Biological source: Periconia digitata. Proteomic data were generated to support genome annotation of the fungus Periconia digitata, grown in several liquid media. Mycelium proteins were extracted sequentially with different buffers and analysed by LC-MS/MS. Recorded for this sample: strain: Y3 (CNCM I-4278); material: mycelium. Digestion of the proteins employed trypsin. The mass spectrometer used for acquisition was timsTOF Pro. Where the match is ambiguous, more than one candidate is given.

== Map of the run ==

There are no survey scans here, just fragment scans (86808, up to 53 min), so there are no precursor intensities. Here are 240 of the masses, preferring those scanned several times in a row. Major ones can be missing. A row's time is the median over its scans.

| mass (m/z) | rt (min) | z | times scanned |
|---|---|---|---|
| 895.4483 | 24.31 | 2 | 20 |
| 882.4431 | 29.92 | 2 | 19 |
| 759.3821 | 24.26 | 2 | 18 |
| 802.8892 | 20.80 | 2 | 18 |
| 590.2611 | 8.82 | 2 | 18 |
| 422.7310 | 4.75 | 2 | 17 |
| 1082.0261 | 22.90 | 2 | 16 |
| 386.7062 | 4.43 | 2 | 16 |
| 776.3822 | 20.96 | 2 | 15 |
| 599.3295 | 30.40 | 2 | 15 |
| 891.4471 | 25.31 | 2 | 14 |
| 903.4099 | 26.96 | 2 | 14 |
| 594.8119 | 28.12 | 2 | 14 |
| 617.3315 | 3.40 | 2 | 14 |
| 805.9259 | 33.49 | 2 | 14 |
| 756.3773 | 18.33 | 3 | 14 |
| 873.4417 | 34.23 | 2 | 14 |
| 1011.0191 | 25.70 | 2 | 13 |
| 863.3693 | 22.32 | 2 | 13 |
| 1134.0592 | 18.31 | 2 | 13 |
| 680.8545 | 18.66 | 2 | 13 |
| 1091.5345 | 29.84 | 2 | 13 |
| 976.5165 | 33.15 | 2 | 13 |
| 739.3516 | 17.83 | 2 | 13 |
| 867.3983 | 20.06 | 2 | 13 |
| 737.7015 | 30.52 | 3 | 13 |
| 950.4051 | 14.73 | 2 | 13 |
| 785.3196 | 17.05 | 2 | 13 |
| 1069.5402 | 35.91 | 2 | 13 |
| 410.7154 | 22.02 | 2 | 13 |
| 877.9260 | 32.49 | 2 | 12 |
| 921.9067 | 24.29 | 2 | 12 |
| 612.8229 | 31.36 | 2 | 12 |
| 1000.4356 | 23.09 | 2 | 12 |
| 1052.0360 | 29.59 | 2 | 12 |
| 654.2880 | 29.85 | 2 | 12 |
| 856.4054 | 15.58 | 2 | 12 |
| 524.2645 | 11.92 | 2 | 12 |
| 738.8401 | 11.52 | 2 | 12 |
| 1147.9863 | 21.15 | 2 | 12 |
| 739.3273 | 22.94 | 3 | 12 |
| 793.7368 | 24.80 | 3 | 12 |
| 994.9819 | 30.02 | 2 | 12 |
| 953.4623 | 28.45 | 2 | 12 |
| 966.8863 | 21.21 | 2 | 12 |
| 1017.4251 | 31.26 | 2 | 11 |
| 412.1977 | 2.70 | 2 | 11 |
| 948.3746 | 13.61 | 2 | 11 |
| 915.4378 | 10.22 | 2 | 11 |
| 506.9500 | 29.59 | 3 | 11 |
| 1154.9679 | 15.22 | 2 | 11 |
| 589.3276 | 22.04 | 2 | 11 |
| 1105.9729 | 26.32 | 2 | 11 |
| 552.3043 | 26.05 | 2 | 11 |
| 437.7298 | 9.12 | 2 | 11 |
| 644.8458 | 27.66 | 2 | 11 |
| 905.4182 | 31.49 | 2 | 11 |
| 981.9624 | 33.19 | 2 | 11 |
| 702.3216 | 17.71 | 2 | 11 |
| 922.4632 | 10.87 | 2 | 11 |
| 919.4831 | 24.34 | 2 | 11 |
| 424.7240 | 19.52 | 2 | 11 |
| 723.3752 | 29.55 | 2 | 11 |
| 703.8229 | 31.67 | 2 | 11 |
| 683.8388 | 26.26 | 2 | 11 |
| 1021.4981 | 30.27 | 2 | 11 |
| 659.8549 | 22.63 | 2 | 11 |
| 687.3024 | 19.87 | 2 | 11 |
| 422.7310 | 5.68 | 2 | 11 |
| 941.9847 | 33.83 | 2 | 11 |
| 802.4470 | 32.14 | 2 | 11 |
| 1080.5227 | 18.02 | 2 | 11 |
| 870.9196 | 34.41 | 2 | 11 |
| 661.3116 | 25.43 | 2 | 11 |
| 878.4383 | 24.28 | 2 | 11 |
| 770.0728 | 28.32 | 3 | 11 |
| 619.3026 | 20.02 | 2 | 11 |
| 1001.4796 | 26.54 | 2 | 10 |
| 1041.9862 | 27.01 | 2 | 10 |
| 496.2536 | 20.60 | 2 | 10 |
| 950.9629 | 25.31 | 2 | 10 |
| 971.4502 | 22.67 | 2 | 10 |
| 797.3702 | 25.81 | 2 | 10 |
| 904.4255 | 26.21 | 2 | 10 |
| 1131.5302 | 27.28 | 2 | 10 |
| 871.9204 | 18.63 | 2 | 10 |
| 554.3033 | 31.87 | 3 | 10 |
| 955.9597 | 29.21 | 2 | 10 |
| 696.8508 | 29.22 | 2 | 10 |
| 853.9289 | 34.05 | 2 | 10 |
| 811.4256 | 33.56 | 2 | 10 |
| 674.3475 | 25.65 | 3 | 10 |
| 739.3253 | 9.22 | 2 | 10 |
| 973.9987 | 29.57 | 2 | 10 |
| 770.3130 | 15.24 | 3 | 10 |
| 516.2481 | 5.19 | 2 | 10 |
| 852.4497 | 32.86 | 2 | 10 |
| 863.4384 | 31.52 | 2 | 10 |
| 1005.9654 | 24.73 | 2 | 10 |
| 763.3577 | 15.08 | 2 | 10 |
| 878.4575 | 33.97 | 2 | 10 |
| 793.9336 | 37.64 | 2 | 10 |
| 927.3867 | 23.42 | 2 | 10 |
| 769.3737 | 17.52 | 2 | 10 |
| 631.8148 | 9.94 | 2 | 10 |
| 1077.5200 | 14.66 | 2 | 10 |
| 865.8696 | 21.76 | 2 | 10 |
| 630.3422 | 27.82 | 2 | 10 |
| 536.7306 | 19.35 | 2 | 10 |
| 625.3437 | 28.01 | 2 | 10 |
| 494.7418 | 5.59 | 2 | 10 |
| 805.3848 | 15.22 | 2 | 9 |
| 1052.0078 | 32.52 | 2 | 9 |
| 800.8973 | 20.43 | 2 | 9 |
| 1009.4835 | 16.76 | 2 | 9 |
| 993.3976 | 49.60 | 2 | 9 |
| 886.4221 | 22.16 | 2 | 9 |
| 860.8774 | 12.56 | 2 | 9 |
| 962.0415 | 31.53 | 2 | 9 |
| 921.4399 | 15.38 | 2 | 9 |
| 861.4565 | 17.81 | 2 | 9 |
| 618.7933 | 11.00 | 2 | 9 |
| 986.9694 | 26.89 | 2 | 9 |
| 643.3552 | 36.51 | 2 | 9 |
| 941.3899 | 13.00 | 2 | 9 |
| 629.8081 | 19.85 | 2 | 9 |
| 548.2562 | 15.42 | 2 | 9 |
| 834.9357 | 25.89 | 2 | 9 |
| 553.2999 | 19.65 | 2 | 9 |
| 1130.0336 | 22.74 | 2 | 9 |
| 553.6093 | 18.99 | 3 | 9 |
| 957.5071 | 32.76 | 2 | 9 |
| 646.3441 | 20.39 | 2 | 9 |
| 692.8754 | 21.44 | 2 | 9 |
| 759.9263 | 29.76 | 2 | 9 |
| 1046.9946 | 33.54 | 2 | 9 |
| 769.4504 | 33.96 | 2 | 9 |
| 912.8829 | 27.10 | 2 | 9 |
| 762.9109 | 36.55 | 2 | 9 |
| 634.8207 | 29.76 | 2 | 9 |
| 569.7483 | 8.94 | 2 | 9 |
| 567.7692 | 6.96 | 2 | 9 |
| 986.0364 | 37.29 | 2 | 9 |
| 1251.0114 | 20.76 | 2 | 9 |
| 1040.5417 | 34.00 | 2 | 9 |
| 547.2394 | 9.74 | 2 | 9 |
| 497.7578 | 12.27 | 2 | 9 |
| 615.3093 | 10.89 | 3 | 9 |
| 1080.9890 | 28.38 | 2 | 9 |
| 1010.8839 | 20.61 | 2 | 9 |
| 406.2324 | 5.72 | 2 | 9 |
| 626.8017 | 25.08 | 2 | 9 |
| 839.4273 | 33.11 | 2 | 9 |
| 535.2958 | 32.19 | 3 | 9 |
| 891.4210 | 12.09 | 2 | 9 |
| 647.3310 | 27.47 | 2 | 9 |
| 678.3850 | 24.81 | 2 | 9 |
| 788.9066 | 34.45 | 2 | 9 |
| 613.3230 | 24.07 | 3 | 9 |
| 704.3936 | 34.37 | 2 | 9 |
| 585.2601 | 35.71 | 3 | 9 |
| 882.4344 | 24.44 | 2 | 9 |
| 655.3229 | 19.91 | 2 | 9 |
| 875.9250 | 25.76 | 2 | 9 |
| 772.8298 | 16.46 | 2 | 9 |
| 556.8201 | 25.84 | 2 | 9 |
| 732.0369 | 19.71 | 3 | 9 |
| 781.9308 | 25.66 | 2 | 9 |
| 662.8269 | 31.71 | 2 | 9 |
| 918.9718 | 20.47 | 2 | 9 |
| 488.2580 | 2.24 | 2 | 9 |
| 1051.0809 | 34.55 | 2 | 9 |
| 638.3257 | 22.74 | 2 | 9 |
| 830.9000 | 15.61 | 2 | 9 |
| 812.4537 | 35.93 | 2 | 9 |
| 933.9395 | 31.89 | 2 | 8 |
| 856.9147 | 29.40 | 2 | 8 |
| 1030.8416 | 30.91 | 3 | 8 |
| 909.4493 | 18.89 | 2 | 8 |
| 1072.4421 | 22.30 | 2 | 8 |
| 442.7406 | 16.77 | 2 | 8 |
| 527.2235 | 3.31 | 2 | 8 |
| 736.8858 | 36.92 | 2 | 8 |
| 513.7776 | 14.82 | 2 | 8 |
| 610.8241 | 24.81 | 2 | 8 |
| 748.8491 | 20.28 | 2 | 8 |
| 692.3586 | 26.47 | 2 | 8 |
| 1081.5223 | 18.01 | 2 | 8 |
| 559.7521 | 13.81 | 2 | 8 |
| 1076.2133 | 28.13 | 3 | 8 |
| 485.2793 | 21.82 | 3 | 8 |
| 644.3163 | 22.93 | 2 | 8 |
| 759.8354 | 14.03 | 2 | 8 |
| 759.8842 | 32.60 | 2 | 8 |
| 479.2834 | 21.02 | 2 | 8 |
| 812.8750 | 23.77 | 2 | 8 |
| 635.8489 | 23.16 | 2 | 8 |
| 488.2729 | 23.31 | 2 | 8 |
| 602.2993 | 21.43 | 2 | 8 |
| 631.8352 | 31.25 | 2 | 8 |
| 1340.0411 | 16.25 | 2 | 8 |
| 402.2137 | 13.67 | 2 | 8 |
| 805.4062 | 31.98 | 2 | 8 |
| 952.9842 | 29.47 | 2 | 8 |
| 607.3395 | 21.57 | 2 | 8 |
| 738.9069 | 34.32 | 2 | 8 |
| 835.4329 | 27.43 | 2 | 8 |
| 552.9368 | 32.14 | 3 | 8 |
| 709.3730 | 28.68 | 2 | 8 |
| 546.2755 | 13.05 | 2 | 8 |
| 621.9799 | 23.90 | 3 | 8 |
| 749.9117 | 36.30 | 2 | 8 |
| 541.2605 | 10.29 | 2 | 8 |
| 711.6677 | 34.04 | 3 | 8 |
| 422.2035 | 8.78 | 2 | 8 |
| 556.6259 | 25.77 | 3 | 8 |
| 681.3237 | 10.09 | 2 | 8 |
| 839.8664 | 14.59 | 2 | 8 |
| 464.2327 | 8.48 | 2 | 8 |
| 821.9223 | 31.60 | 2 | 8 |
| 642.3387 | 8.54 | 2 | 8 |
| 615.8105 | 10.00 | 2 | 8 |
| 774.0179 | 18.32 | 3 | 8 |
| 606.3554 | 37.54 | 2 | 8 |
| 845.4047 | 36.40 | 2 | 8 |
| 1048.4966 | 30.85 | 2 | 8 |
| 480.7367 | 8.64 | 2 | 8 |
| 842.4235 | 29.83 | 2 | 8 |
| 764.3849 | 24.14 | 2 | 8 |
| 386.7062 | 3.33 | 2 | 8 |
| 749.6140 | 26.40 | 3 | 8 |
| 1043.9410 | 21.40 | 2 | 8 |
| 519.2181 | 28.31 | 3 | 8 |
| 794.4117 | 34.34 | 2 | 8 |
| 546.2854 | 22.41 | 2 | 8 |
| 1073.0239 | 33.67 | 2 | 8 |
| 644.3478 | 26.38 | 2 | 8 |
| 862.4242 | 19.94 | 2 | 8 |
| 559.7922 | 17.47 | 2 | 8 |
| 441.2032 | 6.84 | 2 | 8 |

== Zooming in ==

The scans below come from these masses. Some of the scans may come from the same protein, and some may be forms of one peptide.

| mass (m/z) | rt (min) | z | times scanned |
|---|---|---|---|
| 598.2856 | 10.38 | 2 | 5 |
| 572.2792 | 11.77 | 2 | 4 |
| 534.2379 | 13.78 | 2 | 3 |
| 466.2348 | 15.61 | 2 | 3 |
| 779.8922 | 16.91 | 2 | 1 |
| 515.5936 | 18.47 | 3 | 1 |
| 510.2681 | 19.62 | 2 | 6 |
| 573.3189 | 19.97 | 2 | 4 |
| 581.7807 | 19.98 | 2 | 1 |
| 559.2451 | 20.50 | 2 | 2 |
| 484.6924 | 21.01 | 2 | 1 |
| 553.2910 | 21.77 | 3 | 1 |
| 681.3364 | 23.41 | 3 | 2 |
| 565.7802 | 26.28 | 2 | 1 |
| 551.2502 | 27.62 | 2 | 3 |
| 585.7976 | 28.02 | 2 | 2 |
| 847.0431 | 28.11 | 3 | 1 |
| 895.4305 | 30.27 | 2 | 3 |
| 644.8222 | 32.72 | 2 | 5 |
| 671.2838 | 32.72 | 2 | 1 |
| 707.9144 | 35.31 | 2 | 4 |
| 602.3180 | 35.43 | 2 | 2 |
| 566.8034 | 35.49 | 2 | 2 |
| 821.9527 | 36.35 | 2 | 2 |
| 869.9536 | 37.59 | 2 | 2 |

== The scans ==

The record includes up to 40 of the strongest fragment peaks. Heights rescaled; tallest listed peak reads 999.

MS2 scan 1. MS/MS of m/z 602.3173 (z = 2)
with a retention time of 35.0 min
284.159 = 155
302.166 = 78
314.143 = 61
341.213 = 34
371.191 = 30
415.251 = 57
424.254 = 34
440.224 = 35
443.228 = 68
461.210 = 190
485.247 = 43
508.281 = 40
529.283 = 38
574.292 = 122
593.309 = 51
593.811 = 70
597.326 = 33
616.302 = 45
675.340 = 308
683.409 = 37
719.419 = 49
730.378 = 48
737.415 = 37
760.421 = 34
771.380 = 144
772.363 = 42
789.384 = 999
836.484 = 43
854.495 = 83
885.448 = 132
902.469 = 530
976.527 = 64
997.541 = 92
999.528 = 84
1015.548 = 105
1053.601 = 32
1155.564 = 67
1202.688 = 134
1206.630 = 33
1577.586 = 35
Matched peaks: 314.143 y3 +ASH | 461.210 y4 +F | 574.292 y5 +I | 675.340 y6 +T | 789.384 y7 +N | 902.469 y8 +I | 1015.548 y9 +L | 508.281 y9^2 | 302.166 b3 +STL | 415.251 b4 +I | 772.363 y7-NH3 | 443.228 y8-NH3^2 | 997.541 y9-H2O | 284.159 b3-H2O | 593.309 prec-H2O^2 | 341.213 LIN internal | 593.811 prec-H2O^2 isotope
Putative IDs:
1. STLINTIFASH [99%]
Source protein: Septin-type G domain-containing protein (PDIGIT_LOCUS11857, A0A9W4UL99)

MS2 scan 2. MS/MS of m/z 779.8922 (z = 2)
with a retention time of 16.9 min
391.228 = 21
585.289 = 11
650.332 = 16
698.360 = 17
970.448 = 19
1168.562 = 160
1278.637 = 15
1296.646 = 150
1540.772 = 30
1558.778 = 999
Matched peaks: 970.448 y8 | 1168.562 y10 +PT | 1296.646 y11 +K | 698.360 y12^2 +V | 391.228 b3 +YVK | 1278.637 y11-H2O | 1558.778 prec
Putative IDs:
1. YVKPTFQDGQTFK [90%]
Source protein: 5-methyltetrahydropteroyltriglutamate--homocysteine S-methyltransferase (PDIGIT_LOCUS11456, A0A9W4XNT2)

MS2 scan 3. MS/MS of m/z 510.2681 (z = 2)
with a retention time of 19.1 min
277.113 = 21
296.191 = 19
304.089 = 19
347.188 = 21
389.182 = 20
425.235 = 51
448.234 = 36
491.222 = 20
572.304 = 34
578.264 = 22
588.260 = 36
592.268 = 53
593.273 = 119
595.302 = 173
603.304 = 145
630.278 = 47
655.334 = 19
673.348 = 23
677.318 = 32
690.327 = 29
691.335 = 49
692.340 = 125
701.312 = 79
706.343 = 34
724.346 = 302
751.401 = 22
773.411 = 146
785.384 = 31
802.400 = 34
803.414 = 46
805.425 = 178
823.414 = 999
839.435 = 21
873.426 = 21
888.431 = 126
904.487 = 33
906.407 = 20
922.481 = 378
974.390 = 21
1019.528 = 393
Matched peaks: 347.188 y3 +EAK | 448.234 y4 +T | 595.302 y5 +F | 724.346 y6 +E | 823.414 y7 +V | 922.481 y8 +V | 296.191 b3 +PVV | 425.235 b4 +E | 572.304 b5 +F | 673.348 b6 +T | 802.400 b7 +E | 873.426 b8 +A | 706.343 y6-H2O | 655.334 b6-H2O | 1019.528 prec | 277.113 EF internal
Putative IDs:
1. PVVEFTEAK [99%]
Source protein: 5-methyltetrahydropteroyltriglutamate--homocysteine S-methyltransferase (PDIGIT_LOCUS11456, A0A9W4XNT2)

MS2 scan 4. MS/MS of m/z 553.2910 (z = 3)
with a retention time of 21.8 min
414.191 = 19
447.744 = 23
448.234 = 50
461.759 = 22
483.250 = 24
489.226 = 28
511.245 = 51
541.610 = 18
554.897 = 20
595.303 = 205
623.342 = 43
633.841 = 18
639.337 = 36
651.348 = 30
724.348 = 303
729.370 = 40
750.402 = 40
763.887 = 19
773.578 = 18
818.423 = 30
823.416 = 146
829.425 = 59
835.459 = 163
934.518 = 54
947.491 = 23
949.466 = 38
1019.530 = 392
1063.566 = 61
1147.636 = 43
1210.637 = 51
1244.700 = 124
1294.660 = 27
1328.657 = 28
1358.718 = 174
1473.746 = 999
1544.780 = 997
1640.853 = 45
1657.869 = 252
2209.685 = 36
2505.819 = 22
Against scan 3, the neutral mass is about 638.33 Da heavier. The peaks in common include that scan's y4, y5, y6 and y7. Shifted by that mass: that scan's b3 to 934.518 (b9 here), b4 to 1063.566 (b10 here), b5 to 1210.637 (b11 here).
Matched peaks: 448.234 y4 | 595.303 y5 +F | 724.348 y6 +E | 823.416 y7 +V | 1019.530 y9 +PV | 1147.636 y10 +K | 1358.718 y12 +NP | 1473.746 y13 +D | 1544.780 y14 +A | 414.191 b4 | 511.245 b5 +P | 639.337 b6 +K | 835.459 b8 +PV | 934.518 b9 +V | 1063.566 b10 +E | 1210.637 b11 +F | 763.887 y14-H2O^2 | 818.423 b8-NH3 | 1294.660 b12-NH3 | 483.250 a5 | 1657.869 prec
Putative IDs:
1. LADNPKPVVEFTEAK [99%]
Source protein: 5-methyltetrahydropteroyltriglutamate--homocysteine S-methyltransferase (PDIGIT_LOCUS11456, A0A9W4XNT2)

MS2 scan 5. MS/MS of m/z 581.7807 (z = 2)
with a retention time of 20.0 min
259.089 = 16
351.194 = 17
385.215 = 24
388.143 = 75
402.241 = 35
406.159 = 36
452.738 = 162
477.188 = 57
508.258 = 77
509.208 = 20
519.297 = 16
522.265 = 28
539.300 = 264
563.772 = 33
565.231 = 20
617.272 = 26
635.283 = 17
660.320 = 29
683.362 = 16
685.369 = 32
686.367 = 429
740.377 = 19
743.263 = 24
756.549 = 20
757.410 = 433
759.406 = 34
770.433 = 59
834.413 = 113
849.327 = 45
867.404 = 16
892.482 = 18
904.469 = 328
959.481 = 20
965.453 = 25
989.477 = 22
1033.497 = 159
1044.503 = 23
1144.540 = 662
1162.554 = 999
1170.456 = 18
Matched peaks: 402.241 y3 +NLR | 539.300 y4 +H | 686.367 y5 +F | 757.410 y6 +A | 904.469 y7 +F | 452.738 y7^2 | 259.089 b2 +EE | 406.159 b3 +F | 477.188 b4 +A | 385.215 y3-NH3 | 740.377 y6-NH3 | 508.258 y8-H2O^2 | 388.143 b3-H2O | 1162.554 prec
Putative IDs:
1. EEFAFHNLR [99%]
Source protein: Septin-type G domain-containing protein (PDIGIT_LOCUS11857, A0A9W4UL99)

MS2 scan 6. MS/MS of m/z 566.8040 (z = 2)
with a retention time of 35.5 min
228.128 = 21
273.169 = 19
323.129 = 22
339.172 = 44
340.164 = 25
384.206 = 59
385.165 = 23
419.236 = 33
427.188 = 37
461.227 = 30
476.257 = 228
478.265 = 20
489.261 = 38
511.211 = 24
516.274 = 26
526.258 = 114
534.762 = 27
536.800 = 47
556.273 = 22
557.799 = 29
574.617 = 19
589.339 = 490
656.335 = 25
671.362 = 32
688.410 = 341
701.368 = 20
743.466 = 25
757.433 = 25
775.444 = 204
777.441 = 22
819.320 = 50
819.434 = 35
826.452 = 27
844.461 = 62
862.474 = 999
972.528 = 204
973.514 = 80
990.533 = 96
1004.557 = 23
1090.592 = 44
Matched peaks: 419.236 y3 +FPR | 476.257 y4 +G | 589.339 y5 +L | 688.410 y6 +V | 775.444 y7 +S | 862.474 y8 +S | 990.533 y9 +Q | 757.433 y7-H2O | 844.461 y8-H2O | 972.528 y9-H2O | 973.514 y9-NH3 | 340.164 b3-H2O | 427.188 b4-H2O | 526.258 b5-H2O | 557.799 prec-H2O^2
Putative IDs:
1. [+43.0058]-VQSSVLGFPR [90%]
Source protein: 5-methyltetrahydropteroyltriglutamate--homocysteine S-methyltransferase (PDIGIT_LOCUS11456, A0A9W4XNT2)

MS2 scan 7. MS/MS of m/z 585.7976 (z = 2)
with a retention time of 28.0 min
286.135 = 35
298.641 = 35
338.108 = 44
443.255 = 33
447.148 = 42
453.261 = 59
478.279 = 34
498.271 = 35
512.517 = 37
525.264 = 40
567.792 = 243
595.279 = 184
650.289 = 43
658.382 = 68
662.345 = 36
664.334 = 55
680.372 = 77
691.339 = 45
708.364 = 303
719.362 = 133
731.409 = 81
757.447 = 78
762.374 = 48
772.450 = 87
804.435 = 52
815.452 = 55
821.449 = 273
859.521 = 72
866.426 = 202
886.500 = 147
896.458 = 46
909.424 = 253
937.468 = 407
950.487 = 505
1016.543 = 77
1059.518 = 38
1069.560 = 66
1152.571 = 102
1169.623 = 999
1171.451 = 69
Matched peaks: 691.339 y6 | 1069.560 y9 +HLQ | 595.279 b5 | 708.364 b6 +L | 821.449 b7 +I | 950.487 b8 +E | 680.372 a6
Putative IDs:
1. THLQDLIETT [99%]
Source protein: Septin-type G domain-containing protein (PDIGIT_LOCUS11857, A0A9W4UL99)

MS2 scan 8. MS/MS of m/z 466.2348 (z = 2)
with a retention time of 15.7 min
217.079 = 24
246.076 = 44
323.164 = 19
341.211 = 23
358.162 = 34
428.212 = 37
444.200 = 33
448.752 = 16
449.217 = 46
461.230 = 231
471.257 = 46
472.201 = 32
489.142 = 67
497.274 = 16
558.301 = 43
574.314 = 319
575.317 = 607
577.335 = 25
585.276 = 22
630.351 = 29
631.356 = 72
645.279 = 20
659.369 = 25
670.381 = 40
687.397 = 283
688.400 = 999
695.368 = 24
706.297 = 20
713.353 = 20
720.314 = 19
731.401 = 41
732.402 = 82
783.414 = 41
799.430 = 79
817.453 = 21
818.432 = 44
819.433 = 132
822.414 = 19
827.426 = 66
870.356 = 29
Matched peaks: 461.230 y4 | 574.314 y5 +L | 687.397 y6 +L | 358.162 b3 +DEL | 444.200 y4-NH3 | 670.381 y6-NH3 | 799.430 y7-NH3 | 217.079 a2 | 428.212 LNEA internal
Putative IDs:
1. DELLNEAK [90%]
Source protein: 5-methyltetrahydropteroyltriglutamate--homocysteine S-methyltransferase (PDIGIT_LOCUS11456, A0A9W4XNT2)

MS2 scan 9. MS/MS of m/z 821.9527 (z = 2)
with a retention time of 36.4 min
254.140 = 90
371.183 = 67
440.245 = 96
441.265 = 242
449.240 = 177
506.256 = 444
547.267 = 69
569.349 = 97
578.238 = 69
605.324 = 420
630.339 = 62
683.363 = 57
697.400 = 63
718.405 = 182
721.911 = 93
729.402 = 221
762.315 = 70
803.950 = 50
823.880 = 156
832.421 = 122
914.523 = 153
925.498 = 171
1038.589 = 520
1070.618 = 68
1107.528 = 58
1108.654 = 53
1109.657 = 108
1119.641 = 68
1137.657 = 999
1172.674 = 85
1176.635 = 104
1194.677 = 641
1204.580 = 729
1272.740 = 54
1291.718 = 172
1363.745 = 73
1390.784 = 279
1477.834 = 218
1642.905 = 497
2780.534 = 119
Matched peaks: 449.240 y4 | 506.256 y5 +G | 605.324 y6 +V | 718.405 y7 +L | 914.523 y9 +PV | 1070.618 y10 +R | 1272.740 y12 +TT | 721.911 y14^2 +GI | 371.183 b4 | 729.402 b7 +TTR | 925.498 b9 +PV | 1038.589 b10 +L | 1137.657 b11 +V | 1194.677 b12 +G | 1291.718 b13 +P | 1390.784 b14 +V | 1477.834 b15 +S | 1119.641 b11-H2O | 1109.657 a11 | 1642.905 prec
Putative IDs:
1. EAGITTRPVLVGPVSF [99%]
Source protein: 5-methyltetrahydropteroyltriglutamate--homocysteine S-methyltransferase (PDIGIT_LOCUS11456, A0A9W4XNT2)

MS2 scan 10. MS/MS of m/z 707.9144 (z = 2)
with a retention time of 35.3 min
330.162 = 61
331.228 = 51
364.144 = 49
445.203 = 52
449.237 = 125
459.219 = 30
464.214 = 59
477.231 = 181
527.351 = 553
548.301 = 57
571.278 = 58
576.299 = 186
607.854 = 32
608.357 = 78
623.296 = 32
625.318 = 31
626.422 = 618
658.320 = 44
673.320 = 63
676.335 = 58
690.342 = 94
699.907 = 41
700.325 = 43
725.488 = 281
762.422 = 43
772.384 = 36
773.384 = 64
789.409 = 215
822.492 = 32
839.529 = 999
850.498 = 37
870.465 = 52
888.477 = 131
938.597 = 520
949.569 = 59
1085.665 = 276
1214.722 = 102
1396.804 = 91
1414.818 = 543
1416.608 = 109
Matched peaks: 331.228 y3 +IAK | 527.351 y5 +PV | 626.422 y6 +V | 725.488 y7 +V | 839.529 y8 +N | 938.597 y9 +V | 1085.665 y10 +F | 607.854 y11^2 +E | 330.162 b3 +LSE | 477.231 b4 +F | 576.299 b5 +V | 690.342 b6 +N | 789.409 b7 +V | 888.477 b8 +V | 459.219 b4-H2O | 673.320 b6-NH3 | 772.384 b7-NH3 | 870.465 b8-H2O | 449.237 a4 | 548.301 a5 | 1414.818 prec
Putative IDs:
1. LSEFVNVVPVIAK [99%]
Source protein: Septin-type G domain-containing protein (PDIGIT_LOCUS11857, A0A9W4UL99)

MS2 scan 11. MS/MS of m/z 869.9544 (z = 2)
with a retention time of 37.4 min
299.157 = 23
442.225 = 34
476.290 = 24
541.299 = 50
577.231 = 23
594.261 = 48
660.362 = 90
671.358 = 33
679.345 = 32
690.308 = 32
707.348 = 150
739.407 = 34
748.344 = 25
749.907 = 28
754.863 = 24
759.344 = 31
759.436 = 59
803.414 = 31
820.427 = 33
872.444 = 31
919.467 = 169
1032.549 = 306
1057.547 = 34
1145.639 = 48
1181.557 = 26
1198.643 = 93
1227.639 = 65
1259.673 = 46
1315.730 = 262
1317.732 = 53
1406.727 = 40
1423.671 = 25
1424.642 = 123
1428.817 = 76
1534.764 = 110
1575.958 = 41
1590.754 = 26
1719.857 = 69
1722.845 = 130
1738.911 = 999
Matched peaks: 660.362 y7 | 759.436 y8 +V | 919.467 y9 +C[+57.0215] | 1032.549 y10 +I | 1145.639 y11 +I | 1259.673 y12 +N | 1406.727 y13 +F | 594.261 b5 | 707.348 b6 +I | 820.427 b7 +I | 577.231 b5-NH3 | 803.414 b7-NH3
Putative IDs:
1. GFQFNIIC[+57.0215]VGQTGLGK [90%]
Source protein: Septin-type G domain-containing protein (PDIGIT_LOCUS11857, A0A9W4UL99)

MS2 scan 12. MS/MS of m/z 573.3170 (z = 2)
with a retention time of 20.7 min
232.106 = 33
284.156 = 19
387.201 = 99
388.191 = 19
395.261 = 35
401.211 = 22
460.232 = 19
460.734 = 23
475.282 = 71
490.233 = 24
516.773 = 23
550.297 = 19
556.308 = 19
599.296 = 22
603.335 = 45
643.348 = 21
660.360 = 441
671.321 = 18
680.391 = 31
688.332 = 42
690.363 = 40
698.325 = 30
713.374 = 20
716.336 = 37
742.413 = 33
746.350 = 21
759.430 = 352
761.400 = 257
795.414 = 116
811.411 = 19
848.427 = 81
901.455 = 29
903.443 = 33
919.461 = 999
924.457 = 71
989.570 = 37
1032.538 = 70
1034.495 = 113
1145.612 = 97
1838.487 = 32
Compared with scan 11, this peptide measures about 593.27 Da lighter. Shared peaks include that scan's y7, y8, y9 and y10.
Matched peaks: 475.282 y5 | 603.335 y6 +Q | 660.360 y7 +G | 759.430 y8 +V | 919.461 y9 +C[+57.0215] | 460.232 y9^2 | 1032.538 y10 +I | 516.773 y10^2 | 387.201 b3 +IIC[+57.0215] | 811.411 b8-H2O
Putative IDs:
1. IIC[+57.0215]VGQTGLGK [99%]
Source protein: Septin-type G domain-containing protein (PDIGIT_LOCUS11857, A0A9W4UL99)

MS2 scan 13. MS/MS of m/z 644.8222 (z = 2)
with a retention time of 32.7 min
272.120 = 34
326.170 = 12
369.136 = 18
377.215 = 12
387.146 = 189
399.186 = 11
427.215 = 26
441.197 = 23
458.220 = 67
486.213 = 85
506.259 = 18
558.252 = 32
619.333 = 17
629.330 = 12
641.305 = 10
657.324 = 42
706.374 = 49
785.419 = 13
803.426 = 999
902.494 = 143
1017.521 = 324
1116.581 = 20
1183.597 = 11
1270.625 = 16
Matched peaks: 377.215 y3 +MVK | 506.259 y4 +E | 619.333 y5 +L | 706.374 y6 +S | 803.426 y7 +P | 902.494 y8 +V | 1017.521 y9 +D | 1116.581 y10 +V | 272.120 b3 +DGV | 387.146 b4 +D | 486.213 b5 +V | 785.419 y7-H2O | 369.136 b4-H2O | 458.220 a5 | 399.186 DVPS internal | 427.215 PSLE internal | 558.252 PSLEM internal | 657.324 PSLEMV internal
Putative IDs:
1. DGVDVPSLEMVK [99%]
Source protein: 5-methyltetrahydropteroyltriglutamate--homocysteine S-methyltransferase (PDIGIT_LOCUS11456, A0A9W4XNT2)

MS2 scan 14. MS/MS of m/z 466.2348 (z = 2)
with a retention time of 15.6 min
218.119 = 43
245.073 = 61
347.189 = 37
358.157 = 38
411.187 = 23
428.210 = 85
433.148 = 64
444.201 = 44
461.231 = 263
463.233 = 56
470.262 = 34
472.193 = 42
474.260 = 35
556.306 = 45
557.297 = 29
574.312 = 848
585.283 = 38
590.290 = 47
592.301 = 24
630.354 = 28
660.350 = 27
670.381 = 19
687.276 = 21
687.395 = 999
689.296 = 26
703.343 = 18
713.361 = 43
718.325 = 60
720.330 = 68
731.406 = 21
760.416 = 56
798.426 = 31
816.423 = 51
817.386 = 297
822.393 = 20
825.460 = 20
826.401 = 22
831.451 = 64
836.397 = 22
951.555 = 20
The same precursor as scan 8 and at about the same time. Recurring here: scan 8's b3, y4, y5 and y6.
Matched peaks: 347.189 y3 +EAK | 461.231 y4 +N | 574.312 y5 +L | 687.395 y6 +L | 245.073 b2 +DE | 358.157 b3 +L | 585.283 b5 +LN | 444.201 y4-NH3 | 556.306 y5-H2O | 798.426 y7-H2O | 428.210 LNEA internal
Putative IDs:
1. DELLNEAK [98%]
Source protein: 5-methyltetrahydropteroyltriglutamate--homocysteine S-methyltransferase (PDIGIT_LOCUS11456, A0A9W4XNT2)

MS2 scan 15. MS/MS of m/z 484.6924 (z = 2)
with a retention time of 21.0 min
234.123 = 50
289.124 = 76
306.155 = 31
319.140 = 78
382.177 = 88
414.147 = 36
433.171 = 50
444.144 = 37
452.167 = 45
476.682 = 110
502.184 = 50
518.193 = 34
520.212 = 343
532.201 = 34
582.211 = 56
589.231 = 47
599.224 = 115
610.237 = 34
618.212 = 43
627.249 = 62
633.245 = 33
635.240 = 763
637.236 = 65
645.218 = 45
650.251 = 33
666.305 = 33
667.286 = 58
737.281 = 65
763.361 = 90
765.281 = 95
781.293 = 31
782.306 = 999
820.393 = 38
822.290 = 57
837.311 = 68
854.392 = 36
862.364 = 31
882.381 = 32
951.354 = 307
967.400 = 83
Matched peaks: 319.140 y2 +YH | 520.212 y4 +SN | 635.240 y5 +D | 782.306 y6 +F | 650.251 b5 | 618.212 y5-NH3 | 765.281 y6-NH3 | 518.193 b4-H2O | 306.155 a2
Putative IDs:
1. WFDSNYH [98%]
Source protein: 5-methyltetrahydropteroyltriglutamate--homocysteine S-methyltransferase (PDIGIT_LOCUS11456, A0A9W4XNT2)

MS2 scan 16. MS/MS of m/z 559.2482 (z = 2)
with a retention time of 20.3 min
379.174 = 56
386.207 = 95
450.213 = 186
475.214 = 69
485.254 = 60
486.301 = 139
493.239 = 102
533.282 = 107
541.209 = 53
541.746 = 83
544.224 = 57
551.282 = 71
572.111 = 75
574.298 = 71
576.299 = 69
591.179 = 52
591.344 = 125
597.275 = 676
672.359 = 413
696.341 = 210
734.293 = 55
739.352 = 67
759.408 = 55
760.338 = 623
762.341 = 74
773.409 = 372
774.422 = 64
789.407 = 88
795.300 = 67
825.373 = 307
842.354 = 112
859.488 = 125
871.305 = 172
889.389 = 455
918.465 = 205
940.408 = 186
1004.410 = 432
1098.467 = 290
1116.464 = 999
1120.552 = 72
Matched peaks: 379.174 y3 +M[+15.9949]GR | 450.213 y4 +A | 597.275 y5 +F | 760.338 y6 +Y | 889.389 y7 +E | 1004.410 y8 +D | 533.282 y5-CH4SO | 696.341 y6-CH4SO | 940.408 y8-CH4SO
Putative IDs:
1. LDEYFAM[+15.9949]GR [99%]
Source protein: 5-methyltetrahydropteroyltriglutamate--homocysteine S-methyltransferase (PDIGIT_LOCUS11456, A0A9W4XNT2)

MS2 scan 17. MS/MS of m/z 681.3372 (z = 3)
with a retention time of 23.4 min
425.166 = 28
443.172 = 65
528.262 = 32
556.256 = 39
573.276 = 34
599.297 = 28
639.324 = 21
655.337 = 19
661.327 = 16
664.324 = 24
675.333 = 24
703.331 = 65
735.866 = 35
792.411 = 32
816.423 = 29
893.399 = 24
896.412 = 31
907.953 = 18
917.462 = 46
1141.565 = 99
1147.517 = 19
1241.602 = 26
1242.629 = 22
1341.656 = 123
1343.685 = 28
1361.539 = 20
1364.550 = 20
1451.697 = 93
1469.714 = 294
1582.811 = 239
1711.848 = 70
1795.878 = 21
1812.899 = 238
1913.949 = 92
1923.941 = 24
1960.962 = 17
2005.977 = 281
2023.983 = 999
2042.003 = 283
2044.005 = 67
Matched peaks: 703.331 y6 | 816.423 y7 +I | 917.462 y8 +T | 1141.565 y10 +SH | 1341.656 y12 +TV | 1469.714 y13 +Q | 1582.811 y14 +I | 1711.848 y15 +E | 1812.899 y16 +T | 1913.949 y17 +T | 573.276 b5 | 1795.878 y16-NH3 | 443.172 b4-NH3 | 556.256 b5-NH3 | 661.327 b12-H2O^2 | 1451.697 b13-NH3 | 675.333 prec-H2O^3 | 2042.003 prec
Putative IDs:
1. QTTEIQTVSHTIEENGVR [99%]
Source protein: Septin-type G domain-containing protein (PDIGIT_LOCUS11857, A0A9W4UL99)

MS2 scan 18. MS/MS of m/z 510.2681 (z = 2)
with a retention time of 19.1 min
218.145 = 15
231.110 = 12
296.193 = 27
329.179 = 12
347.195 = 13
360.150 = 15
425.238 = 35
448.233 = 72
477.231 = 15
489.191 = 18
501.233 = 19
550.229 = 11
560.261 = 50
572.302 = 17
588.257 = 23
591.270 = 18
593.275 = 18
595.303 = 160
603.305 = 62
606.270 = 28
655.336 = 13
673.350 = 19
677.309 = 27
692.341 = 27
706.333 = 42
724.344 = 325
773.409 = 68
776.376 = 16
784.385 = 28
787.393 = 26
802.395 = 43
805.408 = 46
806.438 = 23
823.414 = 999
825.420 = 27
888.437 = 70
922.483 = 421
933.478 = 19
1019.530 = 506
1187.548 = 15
The same precursor as scan 3 and at about the same time. The peaks in common include scan 3's b6, b7, y3, y4, y5, y6, y7 and y8.
Matched peaks: 218.145 y2 +AK | 347.195 y3 +E | 448.233 y4 +T | 595.303 y5 +F | 724.344 y6 +E | 823.414 y7 +V | 922.483 y8 +V | 296.193 b3 +PVV | 425.238 b4 +E | 572.302 b5 +F | 673.350 b6 +T | 802.395 b7 +E | 329.179 y3-H2O | 706.333 y6-H2O | 805.408 y7-H2O | 655.336 b6-H2O | 784.385 b7-H2O | 1019.530 prec | 477.231 VEFT internal
Putative IDs:
1. PVVEFTEAK [99%]
Source protein: 5-methyltetrahydropteroyltriglutamate--homocysteine S-methyltransferase (PDIGIT_LOCUS11456, A0A9W4XNT2)

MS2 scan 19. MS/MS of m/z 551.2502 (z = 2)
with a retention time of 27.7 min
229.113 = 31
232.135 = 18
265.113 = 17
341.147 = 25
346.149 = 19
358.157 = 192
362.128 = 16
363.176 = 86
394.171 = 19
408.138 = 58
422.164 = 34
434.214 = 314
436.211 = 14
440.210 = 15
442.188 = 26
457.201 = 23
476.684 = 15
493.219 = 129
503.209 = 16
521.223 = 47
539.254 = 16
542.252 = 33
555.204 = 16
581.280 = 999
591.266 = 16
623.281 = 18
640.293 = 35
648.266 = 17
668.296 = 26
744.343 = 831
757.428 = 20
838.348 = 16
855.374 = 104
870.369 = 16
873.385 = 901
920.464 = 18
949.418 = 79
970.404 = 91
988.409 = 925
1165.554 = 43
Relative to scan 16, this peptide measures about 16.00 Da lighter. Shifted by that mass: that scan's y3 to 363.176, y4 to 434.214, y5 to 581.280, y6 to 744.343, y7 to 873.385.
Matched peaks: 232.135 y2 +GR | 363.176 y3 +M | 434.214 y4 +A | 581.280 y5 +F | 744.343 y6 +Y | 873.385 y7 +E | 988.409 y8 +D | 229.113 b2 +LD | 358.157 b3 +E | 521.223 b4 +Y | 870.369 b7 +FAM | 346.149 y3-NH3 | 855.374 y7-H2O | 970.404 y8-H2O | 503.209 b4-H2O | 542.252 prec-H2O^2 | 408.138 DEY internal | 555.204 DEYF internal
Putative IDs:
1. LDEYFAMGR [99%]
Source protein: 5-methyltetrahydropteroyltriglutamate--homocysteine S-methyltransferase (PDIGIT_LOCUS11456, A0A9W4XNT2)

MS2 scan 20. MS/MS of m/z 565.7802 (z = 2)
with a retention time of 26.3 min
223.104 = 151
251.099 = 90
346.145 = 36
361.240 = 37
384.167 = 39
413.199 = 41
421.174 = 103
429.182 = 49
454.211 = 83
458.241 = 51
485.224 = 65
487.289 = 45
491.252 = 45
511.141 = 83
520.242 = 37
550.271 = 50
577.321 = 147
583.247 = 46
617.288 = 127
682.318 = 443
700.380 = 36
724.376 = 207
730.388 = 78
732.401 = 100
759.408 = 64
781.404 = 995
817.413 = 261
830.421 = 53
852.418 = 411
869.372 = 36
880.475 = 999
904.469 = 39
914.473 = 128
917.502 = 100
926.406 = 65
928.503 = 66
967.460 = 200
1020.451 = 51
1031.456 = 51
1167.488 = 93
Matched peaks: 361.240 y3 +ITK | 577.321 y5 +DT | 724.376 y6 +F | 781.404 y7 +G | 880.475 y8 +V | 251.099 b2 +SY | 223.104 a2
Putative IDs:
1. SYVGFDTITK [99%]
Source protein: Septin-type G domain-containing protein (PDIGIT_LOCUS11857, A0A9W4UL99)

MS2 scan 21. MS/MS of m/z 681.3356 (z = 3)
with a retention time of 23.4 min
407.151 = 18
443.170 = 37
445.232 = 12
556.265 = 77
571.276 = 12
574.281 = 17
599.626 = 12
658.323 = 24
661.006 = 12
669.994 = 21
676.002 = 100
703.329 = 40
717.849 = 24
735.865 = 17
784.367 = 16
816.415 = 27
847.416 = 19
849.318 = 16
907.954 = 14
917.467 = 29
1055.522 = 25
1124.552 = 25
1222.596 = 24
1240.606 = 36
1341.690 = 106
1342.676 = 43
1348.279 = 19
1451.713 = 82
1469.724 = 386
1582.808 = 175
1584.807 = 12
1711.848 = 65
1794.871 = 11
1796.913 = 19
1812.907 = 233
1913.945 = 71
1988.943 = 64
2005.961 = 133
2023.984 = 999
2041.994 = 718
Same precursor as scan 17 and at about the same time. Shared peaks include that scan's y6, y7, y8, y13, y14, y15, y16 and y17.
Matched peaks: 574.281 y5 | 703.329 y6 +E | 816.415 y7 +I | 917.467 y8 +T | 571.276 y10^2 +SH | 1240.606 y11 +V | 1341.690 y12 +T | 1469.724 y13 +Q | 1582.808 y14 +I | 1711.848 y15 +E | 1812.907 y16 +T | 1913.945 y17 +T | 1124.552 y10-NH3 | 1222.596 y11-H2O | 1794.871 y16-H2O | 443.170 b4-NH3 | 556.265 b5-NH3 | 784.367 b7-H2O | 1451.713 b13-NH3 | 847.416 b15-H2O^2 | 2041.994 prec
Putative IDs:
1. QTTEIQTVSHTIEENGVR [99%]
Source protein: Septin-type G domain-containing protein (PDIGIT_LOCUS11857, A0A9W4UL99)

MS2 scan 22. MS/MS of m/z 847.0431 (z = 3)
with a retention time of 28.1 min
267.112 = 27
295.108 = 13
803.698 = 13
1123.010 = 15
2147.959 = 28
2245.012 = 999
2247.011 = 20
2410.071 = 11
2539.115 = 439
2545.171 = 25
Matched peaks: 2147.959 y18 | 2245.012 y19 +P | 1123.010 y19^2 | 295.108 b2 +MY | 267.112 a2 | 2539.115 prec
Putative IDs:
1. MYPYENEEHDQEDLALNTSIK [60%]
2. anything else [40%]
Source protein: Septin-type G domain-containing protein (PDIGIT_LOCUS11857, A0A9W4UL99), if the peptide is right

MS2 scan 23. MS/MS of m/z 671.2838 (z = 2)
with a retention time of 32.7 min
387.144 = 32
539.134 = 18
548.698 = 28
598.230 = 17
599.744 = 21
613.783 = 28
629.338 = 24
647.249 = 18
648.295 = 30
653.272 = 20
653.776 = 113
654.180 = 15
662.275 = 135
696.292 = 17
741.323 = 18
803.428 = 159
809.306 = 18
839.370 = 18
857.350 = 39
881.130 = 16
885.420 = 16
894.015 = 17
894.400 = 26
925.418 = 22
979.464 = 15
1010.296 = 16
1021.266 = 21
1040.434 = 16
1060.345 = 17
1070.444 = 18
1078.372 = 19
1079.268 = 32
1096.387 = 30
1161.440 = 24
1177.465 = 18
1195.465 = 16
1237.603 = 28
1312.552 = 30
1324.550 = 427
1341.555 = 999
Matched peaks: 803.428 y7 | 1070.444 y9 +D[+52.9115]V | 539.134 b5 | 1096.387 b10 | 1195.465 b11 +V | 1078.372 b10-H2O | 662.275 prec-H2O^2 | 1341.555 prec
Putative IDs:
1. DGVDVPSLEMVK and an iron(III) ion in place of three protons (+52.911 Da), position not fixed by the fragments [35%]
2. anything else [65%]
Source protein: 5-methyltetrahydropteroyltriglutamate--homocysteine S-methyltransferase (PDIGIT_LOCUS11456, A0A9W4XNT2), if the peptide is right

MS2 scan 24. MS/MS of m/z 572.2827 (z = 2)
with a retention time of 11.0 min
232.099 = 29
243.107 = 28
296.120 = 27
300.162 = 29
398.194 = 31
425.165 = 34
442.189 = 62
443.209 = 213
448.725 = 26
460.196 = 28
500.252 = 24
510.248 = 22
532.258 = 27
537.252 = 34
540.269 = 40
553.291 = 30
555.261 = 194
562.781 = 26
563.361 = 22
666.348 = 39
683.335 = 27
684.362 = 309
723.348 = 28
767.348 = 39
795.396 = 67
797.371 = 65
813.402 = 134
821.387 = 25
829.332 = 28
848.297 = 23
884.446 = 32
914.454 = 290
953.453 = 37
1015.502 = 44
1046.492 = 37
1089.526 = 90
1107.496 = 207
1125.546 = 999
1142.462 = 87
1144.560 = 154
Against scan 21, the neutral mass is about 898.43 Da lighter. Moved by the same mass: that scan's y14 to 684.362 (y6 here), y15 to 813.402 (y7 here), y16 to 914.454 (y8 here), y17 to 1015.502 (y9 here).
Matched peaks: 243.107 y2 +SH | 684.362 y6 | 813.402 y7 +E | 914.454 y8 +T | 1015.502 y9 +T | 460.196 b4 | 666.348 y6-H2O | 795.396 y7-H2O | 398.194 y7-H2O^2 | 448.725 y8-H2O^2 | 442.189 b4-H2O | 683.335 b6-H2O | 884.446 b8-NH3
Putative IDs:
1. QTTEIQTVSH [99%]
Source protein: Septin-type G domain-containing protein (PDIGIT_LOCUS11857, A0A9W4UL99)

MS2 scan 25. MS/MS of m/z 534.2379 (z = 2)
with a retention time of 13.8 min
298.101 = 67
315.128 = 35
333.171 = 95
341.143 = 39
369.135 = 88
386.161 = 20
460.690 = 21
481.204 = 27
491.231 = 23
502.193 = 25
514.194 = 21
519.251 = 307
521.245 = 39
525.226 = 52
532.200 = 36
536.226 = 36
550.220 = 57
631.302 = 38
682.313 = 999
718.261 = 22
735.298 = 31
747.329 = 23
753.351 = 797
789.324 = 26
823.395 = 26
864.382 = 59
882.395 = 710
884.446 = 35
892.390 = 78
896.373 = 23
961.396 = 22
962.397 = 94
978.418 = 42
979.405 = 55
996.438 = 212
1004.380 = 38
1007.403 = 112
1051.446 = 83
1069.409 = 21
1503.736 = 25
Matched peaks: 333.171 y3 +ADK | 519.251 y4 +W | 682.313 y5 +Y | 753.351 y6 +A | 882.395 y7 +E | 996.438 y8 +N | 315.128 b3 +ANE | 386.161 b4 +A | 735.298 b6 +YW | 864.382 y7-H2O | 978.418 y8-H2O | 979.405 y8-NH3 | 298.101 b3-NH3 | 369.135 b4-NH3 | 532.200 b5-NH3 | 789.324 b7-NH3 | 525.226 prec-H2O^2
Putative IDs:
1. ANEAYWADK [99%]
Source protein: 5-methyltetrahydropteroyltriglutamate--homocysteine S-methyltransferase (PDIGIT_LOCUS11456, A0A9W4XNT2)

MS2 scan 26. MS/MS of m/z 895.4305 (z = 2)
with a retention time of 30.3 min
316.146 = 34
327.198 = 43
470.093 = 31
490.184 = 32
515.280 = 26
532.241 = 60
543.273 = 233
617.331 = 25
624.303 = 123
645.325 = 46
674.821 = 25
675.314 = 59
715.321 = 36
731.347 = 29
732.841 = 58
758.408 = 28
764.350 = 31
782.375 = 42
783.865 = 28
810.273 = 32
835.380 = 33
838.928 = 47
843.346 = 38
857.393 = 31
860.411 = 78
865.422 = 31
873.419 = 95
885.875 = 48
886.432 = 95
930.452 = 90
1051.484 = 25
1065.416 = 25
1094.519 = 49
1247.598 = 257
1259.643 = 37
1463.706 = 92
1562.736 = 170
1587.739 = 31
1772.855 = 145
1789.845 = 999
Matched peaks: 532.241 y4 | 645.325 y5 +I | 758.408 y6 +L | 873.419 y7 +D | 930.452 y8 +G | 1247.598 y11 +PGY | 624.303 y11^2 | 674.821 y12^2 +T | 1562.736 y14 +VD | 327.198 b3 +NIV | 543.273 b5 +DT | 860.411 b8 +PGY | 515.280 a5 | 886.432 prec-H2O^2 | 1789.845 prec | 316.146 VDT internal
Putative IDs:
1. NIVDTPGYGDLINNER [99%]
Source protein: Septin-type G domain-containing protein (PDIGIT_LOCUS11857, A0A9W4UL99)

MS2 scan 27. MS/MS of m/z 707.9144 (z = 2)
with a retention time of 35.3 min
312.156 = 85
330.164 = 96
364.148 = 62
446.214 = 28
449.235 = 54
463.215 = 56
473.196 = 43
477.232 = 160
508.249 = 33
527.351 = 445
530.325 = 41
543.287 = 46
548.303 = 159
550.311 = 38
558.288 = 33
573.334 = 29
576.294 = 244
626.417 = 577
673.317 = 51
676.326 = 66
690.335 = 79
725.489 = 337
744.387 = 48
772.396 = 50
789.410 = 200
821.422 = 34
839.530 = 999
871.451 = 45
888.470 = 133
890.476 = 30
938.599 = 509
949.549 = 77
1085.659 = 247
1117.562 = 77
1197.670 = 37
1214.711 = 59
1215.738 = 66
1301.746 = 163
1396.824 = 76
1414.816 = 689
The same precursor as scan 10 and at about the same time. The peaks in common include that scan's b7, b8, y5, y6, y7, y8, y9 and y10.
Matched peaks: 527.351 y5 | 626.417 y6 +V | 725.489 y7 +V | 839.530 y8 +N | 938.599 y9 +V | 1085.659 y10 +F | 1214.711 y11 +E | 1301.746 y12 +S | 330.164 b3 +LSE | 477.232 b4 +F | 576.294 b5 +V | 690.335 b6 +N | 789.410 b7 +V | 888.470 b8 +V | 1197.670 b11 +PVI | 312.156 b3-H2O | 558.288 b5-H2O | 673.317 b6-NH3 | 772.396 b7-NH3 | 871.451 b8-NH3 | 449.235 a4 | 548.303 a5 | 1414.816 prec | 364.148 SEF internal | 463.215 SEFV internal
Putative IDs:
1. LSEFVNVVPVIAK [99%]
Source protein: Septin-type G domain-containing protein (PDIGIT_LOCUS11857, A0A9W4UL99)

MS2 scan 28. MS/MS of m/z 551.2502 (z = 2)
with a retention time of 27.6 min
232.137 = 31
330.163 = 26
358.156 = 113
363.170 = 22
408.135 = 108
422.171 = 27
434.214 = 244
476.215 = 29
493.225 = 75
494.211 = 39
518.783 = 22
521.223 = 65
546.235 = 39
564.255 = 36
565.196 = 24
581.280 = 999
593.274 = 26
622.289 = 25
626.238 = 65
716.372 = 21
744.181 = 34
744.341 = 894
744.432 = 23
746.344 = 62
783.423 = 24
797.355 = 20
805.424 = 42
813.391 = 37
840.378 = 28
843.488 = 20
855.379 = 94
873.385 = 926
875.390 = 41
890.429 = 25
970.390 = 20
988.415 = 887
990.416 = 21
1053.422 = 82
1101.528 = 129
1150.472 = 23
Same precursor as scan 19 and at about the same time. Recurring here: that scan's b3, b4, y2, y4, y5, y6, y7 and y8.
Matched peaks: 232.137 y2 +GR | 434.214 y4 +AM | 581.280 y5 +F | 744.341 y6 +Y | 873.385 y7 +E | 988.415 y8 +D | 358.156 b3 +LDE | 521.223 b4 +Y | 564.255 y5-NH3 | 855.379 y7-H2O | 970.390 y8-H2O | 330.163 a3 | 493.225 a4 | 408.135 DEY internal
Putative IDs:
1. LDEYFAMGR [99%]
Source protein: 5-methyltetrahydropteroyltriglutamate--homocysteine S-methyltransferase (PDIGIT_LOCUS11456, A0A9W4XNT2)

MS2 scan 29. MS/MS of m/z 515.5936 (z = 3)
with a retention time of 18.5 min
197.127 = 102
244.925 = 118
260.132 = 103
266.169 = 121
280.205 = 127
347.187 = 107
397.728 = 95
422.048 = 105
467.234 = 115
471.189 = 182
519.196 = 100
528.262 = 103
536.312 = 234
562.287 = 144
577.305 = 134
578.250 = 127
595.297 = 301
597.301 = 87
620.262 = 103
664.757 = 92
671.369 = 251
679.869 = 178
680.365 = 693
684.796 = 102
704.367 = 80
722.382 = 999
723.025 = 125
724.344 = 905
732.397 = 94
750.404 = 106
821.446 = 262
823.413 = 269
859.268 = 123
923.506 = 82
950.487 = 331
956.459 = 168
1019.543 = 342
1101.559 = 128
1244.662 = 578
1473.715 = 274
Relative to scan 4, the neutral mass is about 113.09 Da lighter. Recurring here: that scan's y5, y6, y7 and y9. Moved by the same mass: that scan's b8 to 722.382 (b7 here), b10 to 950.487 (b9 here).
Matched peaks: 347.187 y3 +EAK | 595.297 y5 +FT | 724.344 y6 +E | 823.413 y7 +V | 1019.543 y9 +PV | 1244.662 y11 +PK | 679.869 y12^2 +N | 722.382 b7 | 821.446 b8 +V | 950.487 b9 +E | 577.305 y5-H2O | 671.369 y12-NH3^2 | 704.367 b7-H2O | 467.234 b9-NH3^2 | 197.127 PV internal
Putative IDs:
1. ADNPKPVVEFTEAK [90%]
Source protein: 5-methyltetrahydropteroyltriglutamate--homocysteine S-methyltransferase (PDIGIT_LOCUS11456, A0A9W4XNT2)

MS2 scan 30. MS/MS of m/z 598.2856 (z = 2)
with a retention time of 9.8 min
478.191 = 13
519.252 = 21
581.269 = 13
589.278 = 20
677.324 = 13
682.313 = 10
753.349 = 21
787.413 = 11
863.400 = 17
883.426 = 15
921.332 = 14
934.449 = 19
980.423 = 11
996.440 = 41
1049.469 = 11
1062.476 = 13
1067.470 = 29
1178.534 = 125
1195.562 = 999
Compared with scan 25, this peptide measures about 128.10 Da heavier. Recurring here: scan 25's y4, y5, y6 and y8. Moved by the same mass: scan 25's b6 to 863.400 (b7 here).
Matched peaks: 519.252 y4 | 682.313 y5 +Y | 753.349 y6 +A | 996.440 y8 +NE | 1067.470 y9 +A | 677.324 b6 | 863.400 b7 +W | 934.449 b8 +A | 1049.469 b9 +D | 589.278 prec-H2O^2 | 1195.562 prec
Putative IDs:
1. KANEAYWADK [90%]
Source protein: 5-methyltetrahydropteroyltriglutamate--homocysteine S-methyltransferase (PDIGIT_LOCUS11456, A0A9W4XNT2)

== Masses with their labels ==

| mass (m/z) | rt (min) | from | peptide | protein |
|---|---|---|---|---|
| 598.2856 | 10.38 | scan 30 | KANEAYWADK | 5-methyltetrahydropteroyltriglutamate--homocysteine S-methyltransferase (A0A9W4XNT2) |
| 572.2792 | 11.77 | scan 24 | QTTEIQTVSH | Septin-type G domain-containing protein (A0A9W4UL99) |
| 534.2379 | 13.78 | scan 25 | ANEAYWADK | 5-methyltetrahydropteroyltriglutamate--homocysteine S-methyltransferase (A0A9W4XNT2) |
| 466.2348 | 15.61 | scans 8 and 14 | DELLNEAK | 5-methyltetrahydropteroyltriglutamate--homocysteine S-methyltransferase (A0A9W4XNT2) |
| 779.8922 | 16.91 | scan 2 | YVKPTFQDGQTFK | 5-methyltetrahydropteroyltriglutamate--homocysteine S-methyltransferase (A0A9W4XNT2) |
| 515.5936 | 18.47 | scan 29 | ADNPKPVVEFTEAK | 5-methyltetrahydropteroyltriglutamate--homocysteine S-methyltransferase (A0A9W4XNT2) |
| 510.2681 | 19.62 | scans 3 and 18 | PVVEFTEAK | 5-methyltetrahydropteroyltriglutamate--homocysteine S-methyltransferase (A0A9W4XNT2) |
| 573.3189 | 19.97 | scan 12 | IIC[+57.0215]VGQTGLGK | Septin-type G domain-containing protein (A0A9W4UL99) |
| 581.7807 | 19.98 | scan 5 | EEFAFHNLR | Septin-type G domain-containing protein (A0A9W4UL99) |
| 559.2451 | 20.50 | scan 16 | LDEYFAM[+15.9949]GR | 5-methyltetrahydropteroyltriglutamate--homocysteine S-methyltransferase (A0A9W4XNT2) |
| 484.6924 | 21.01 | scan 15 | WFDSNYH | 5-methyltetrahydropteroyltriglutamate--homocysteine S-methyltransferase (A0A9W4XNT2) |
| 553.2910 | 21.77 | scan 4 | LADNPKPVVEFTEAK | 5-methyltetrahydropteroyltriglutamate--homocysteine S-methyltransferase (A0A9W4XNT2) |
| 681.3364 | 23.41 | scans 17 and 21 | QTTEIQTVSHTIEENGVR | Septin-type G domain-containing protein (A0A9W4UL99) |
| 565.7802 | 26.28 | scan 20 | SYVGFDTITK | Septin-type G domain-containing protein (A0A9W4UL99) |
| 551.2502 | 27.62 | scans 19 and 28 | LDEYFAMGR | 5-methyltetrahydropteroyltriglutamate--homocysteine S-methyltransferase (A0A9W4XNT2) |
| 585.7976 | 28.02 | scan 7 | THLQDLIETT | Septin-type G domain-containing protein (A0A9W4UL99) |
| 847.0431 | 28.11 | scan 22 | MYPYENEEHDQEDLALNTSIK (uncertain) | Septin-type G domain-containing protein (A0A9W4UL99), if the peptide is right |
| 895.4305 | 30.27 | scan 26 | NIVDTPGYGDLINNER | Septin-type G domain-containing protein (A0A9W4UL99) |
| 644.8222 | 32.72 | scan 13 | DGVDVPSLEMVK | 5-methyltetrahydropteroyltriglutamate--homocysteine S-methyltransferase (A0A9W4XNT2) |
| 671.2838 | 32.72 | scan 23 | DGVDVPSLEMVK, carrying an iron(III) ion in place of three protons (+52.911 Da) at an undetermined site (only a guess) | 5-methyltetrahydropteroyltriglutamate--homocysteine S-methyltransferase (A0A9W4XNT2), if the peptide is right |
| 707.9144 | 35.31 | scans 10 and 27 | LSEFVNVVPVIAK | Septin-type G domain-containing protein (A0A9W4UL99) |
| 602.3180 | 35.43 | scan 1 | STLINTIFASH | Septin-type G domain-containing protein (A0A9W4UL99) |
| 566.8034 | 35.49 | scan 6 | [+43.0058]-VQSSVLGFPR | 5-methyltetrahydropteroyltriglutamate--homocysteine S-methyltransferase (A0A9W4XNT2) |
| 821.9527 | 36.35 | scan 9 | EAGITTRPVLVGPVSF | 5-methyltetrahydropteroyltriglutamate--homocysteine S-methyltransferase (A0A9W4XNT2) |
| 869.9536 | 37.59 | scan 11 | GFQFNIIC[+57.0215]VGQTGLGK | Septin-type G domain-containing protein (A0A9W4UL99) |

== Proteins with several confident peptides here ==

- Scans 1, 5, 7, 10, 11, 12, 17, 20, 21, 24, 26 and 27: 10 peptides of Septin-type G domain-containing protein (PDIGIT_LOCUS11857, A0A9W4UL99). These scans cover residues 16-25, 35-61, 77-94, 98-113, 172-184, 202-210 and 282-291 of its 341 residues. Scan 22 may belong here too.
- Scans 2, 3, 4, 6, 8, 9, 13, 14, 15, 16, 18, 19, 25, 28, 29 and 30: 12 peptides of 5-methyltetrahydropteroyltriglutamate--homocysteine S-methyltransferase (PDIGIT_LOCUS11456, A0A9W4XNT2). These scans cover residues 2-11, 20-29, 33-40, 91-99 and 104-166 of its 766 residues. Scan 23 may belong here too.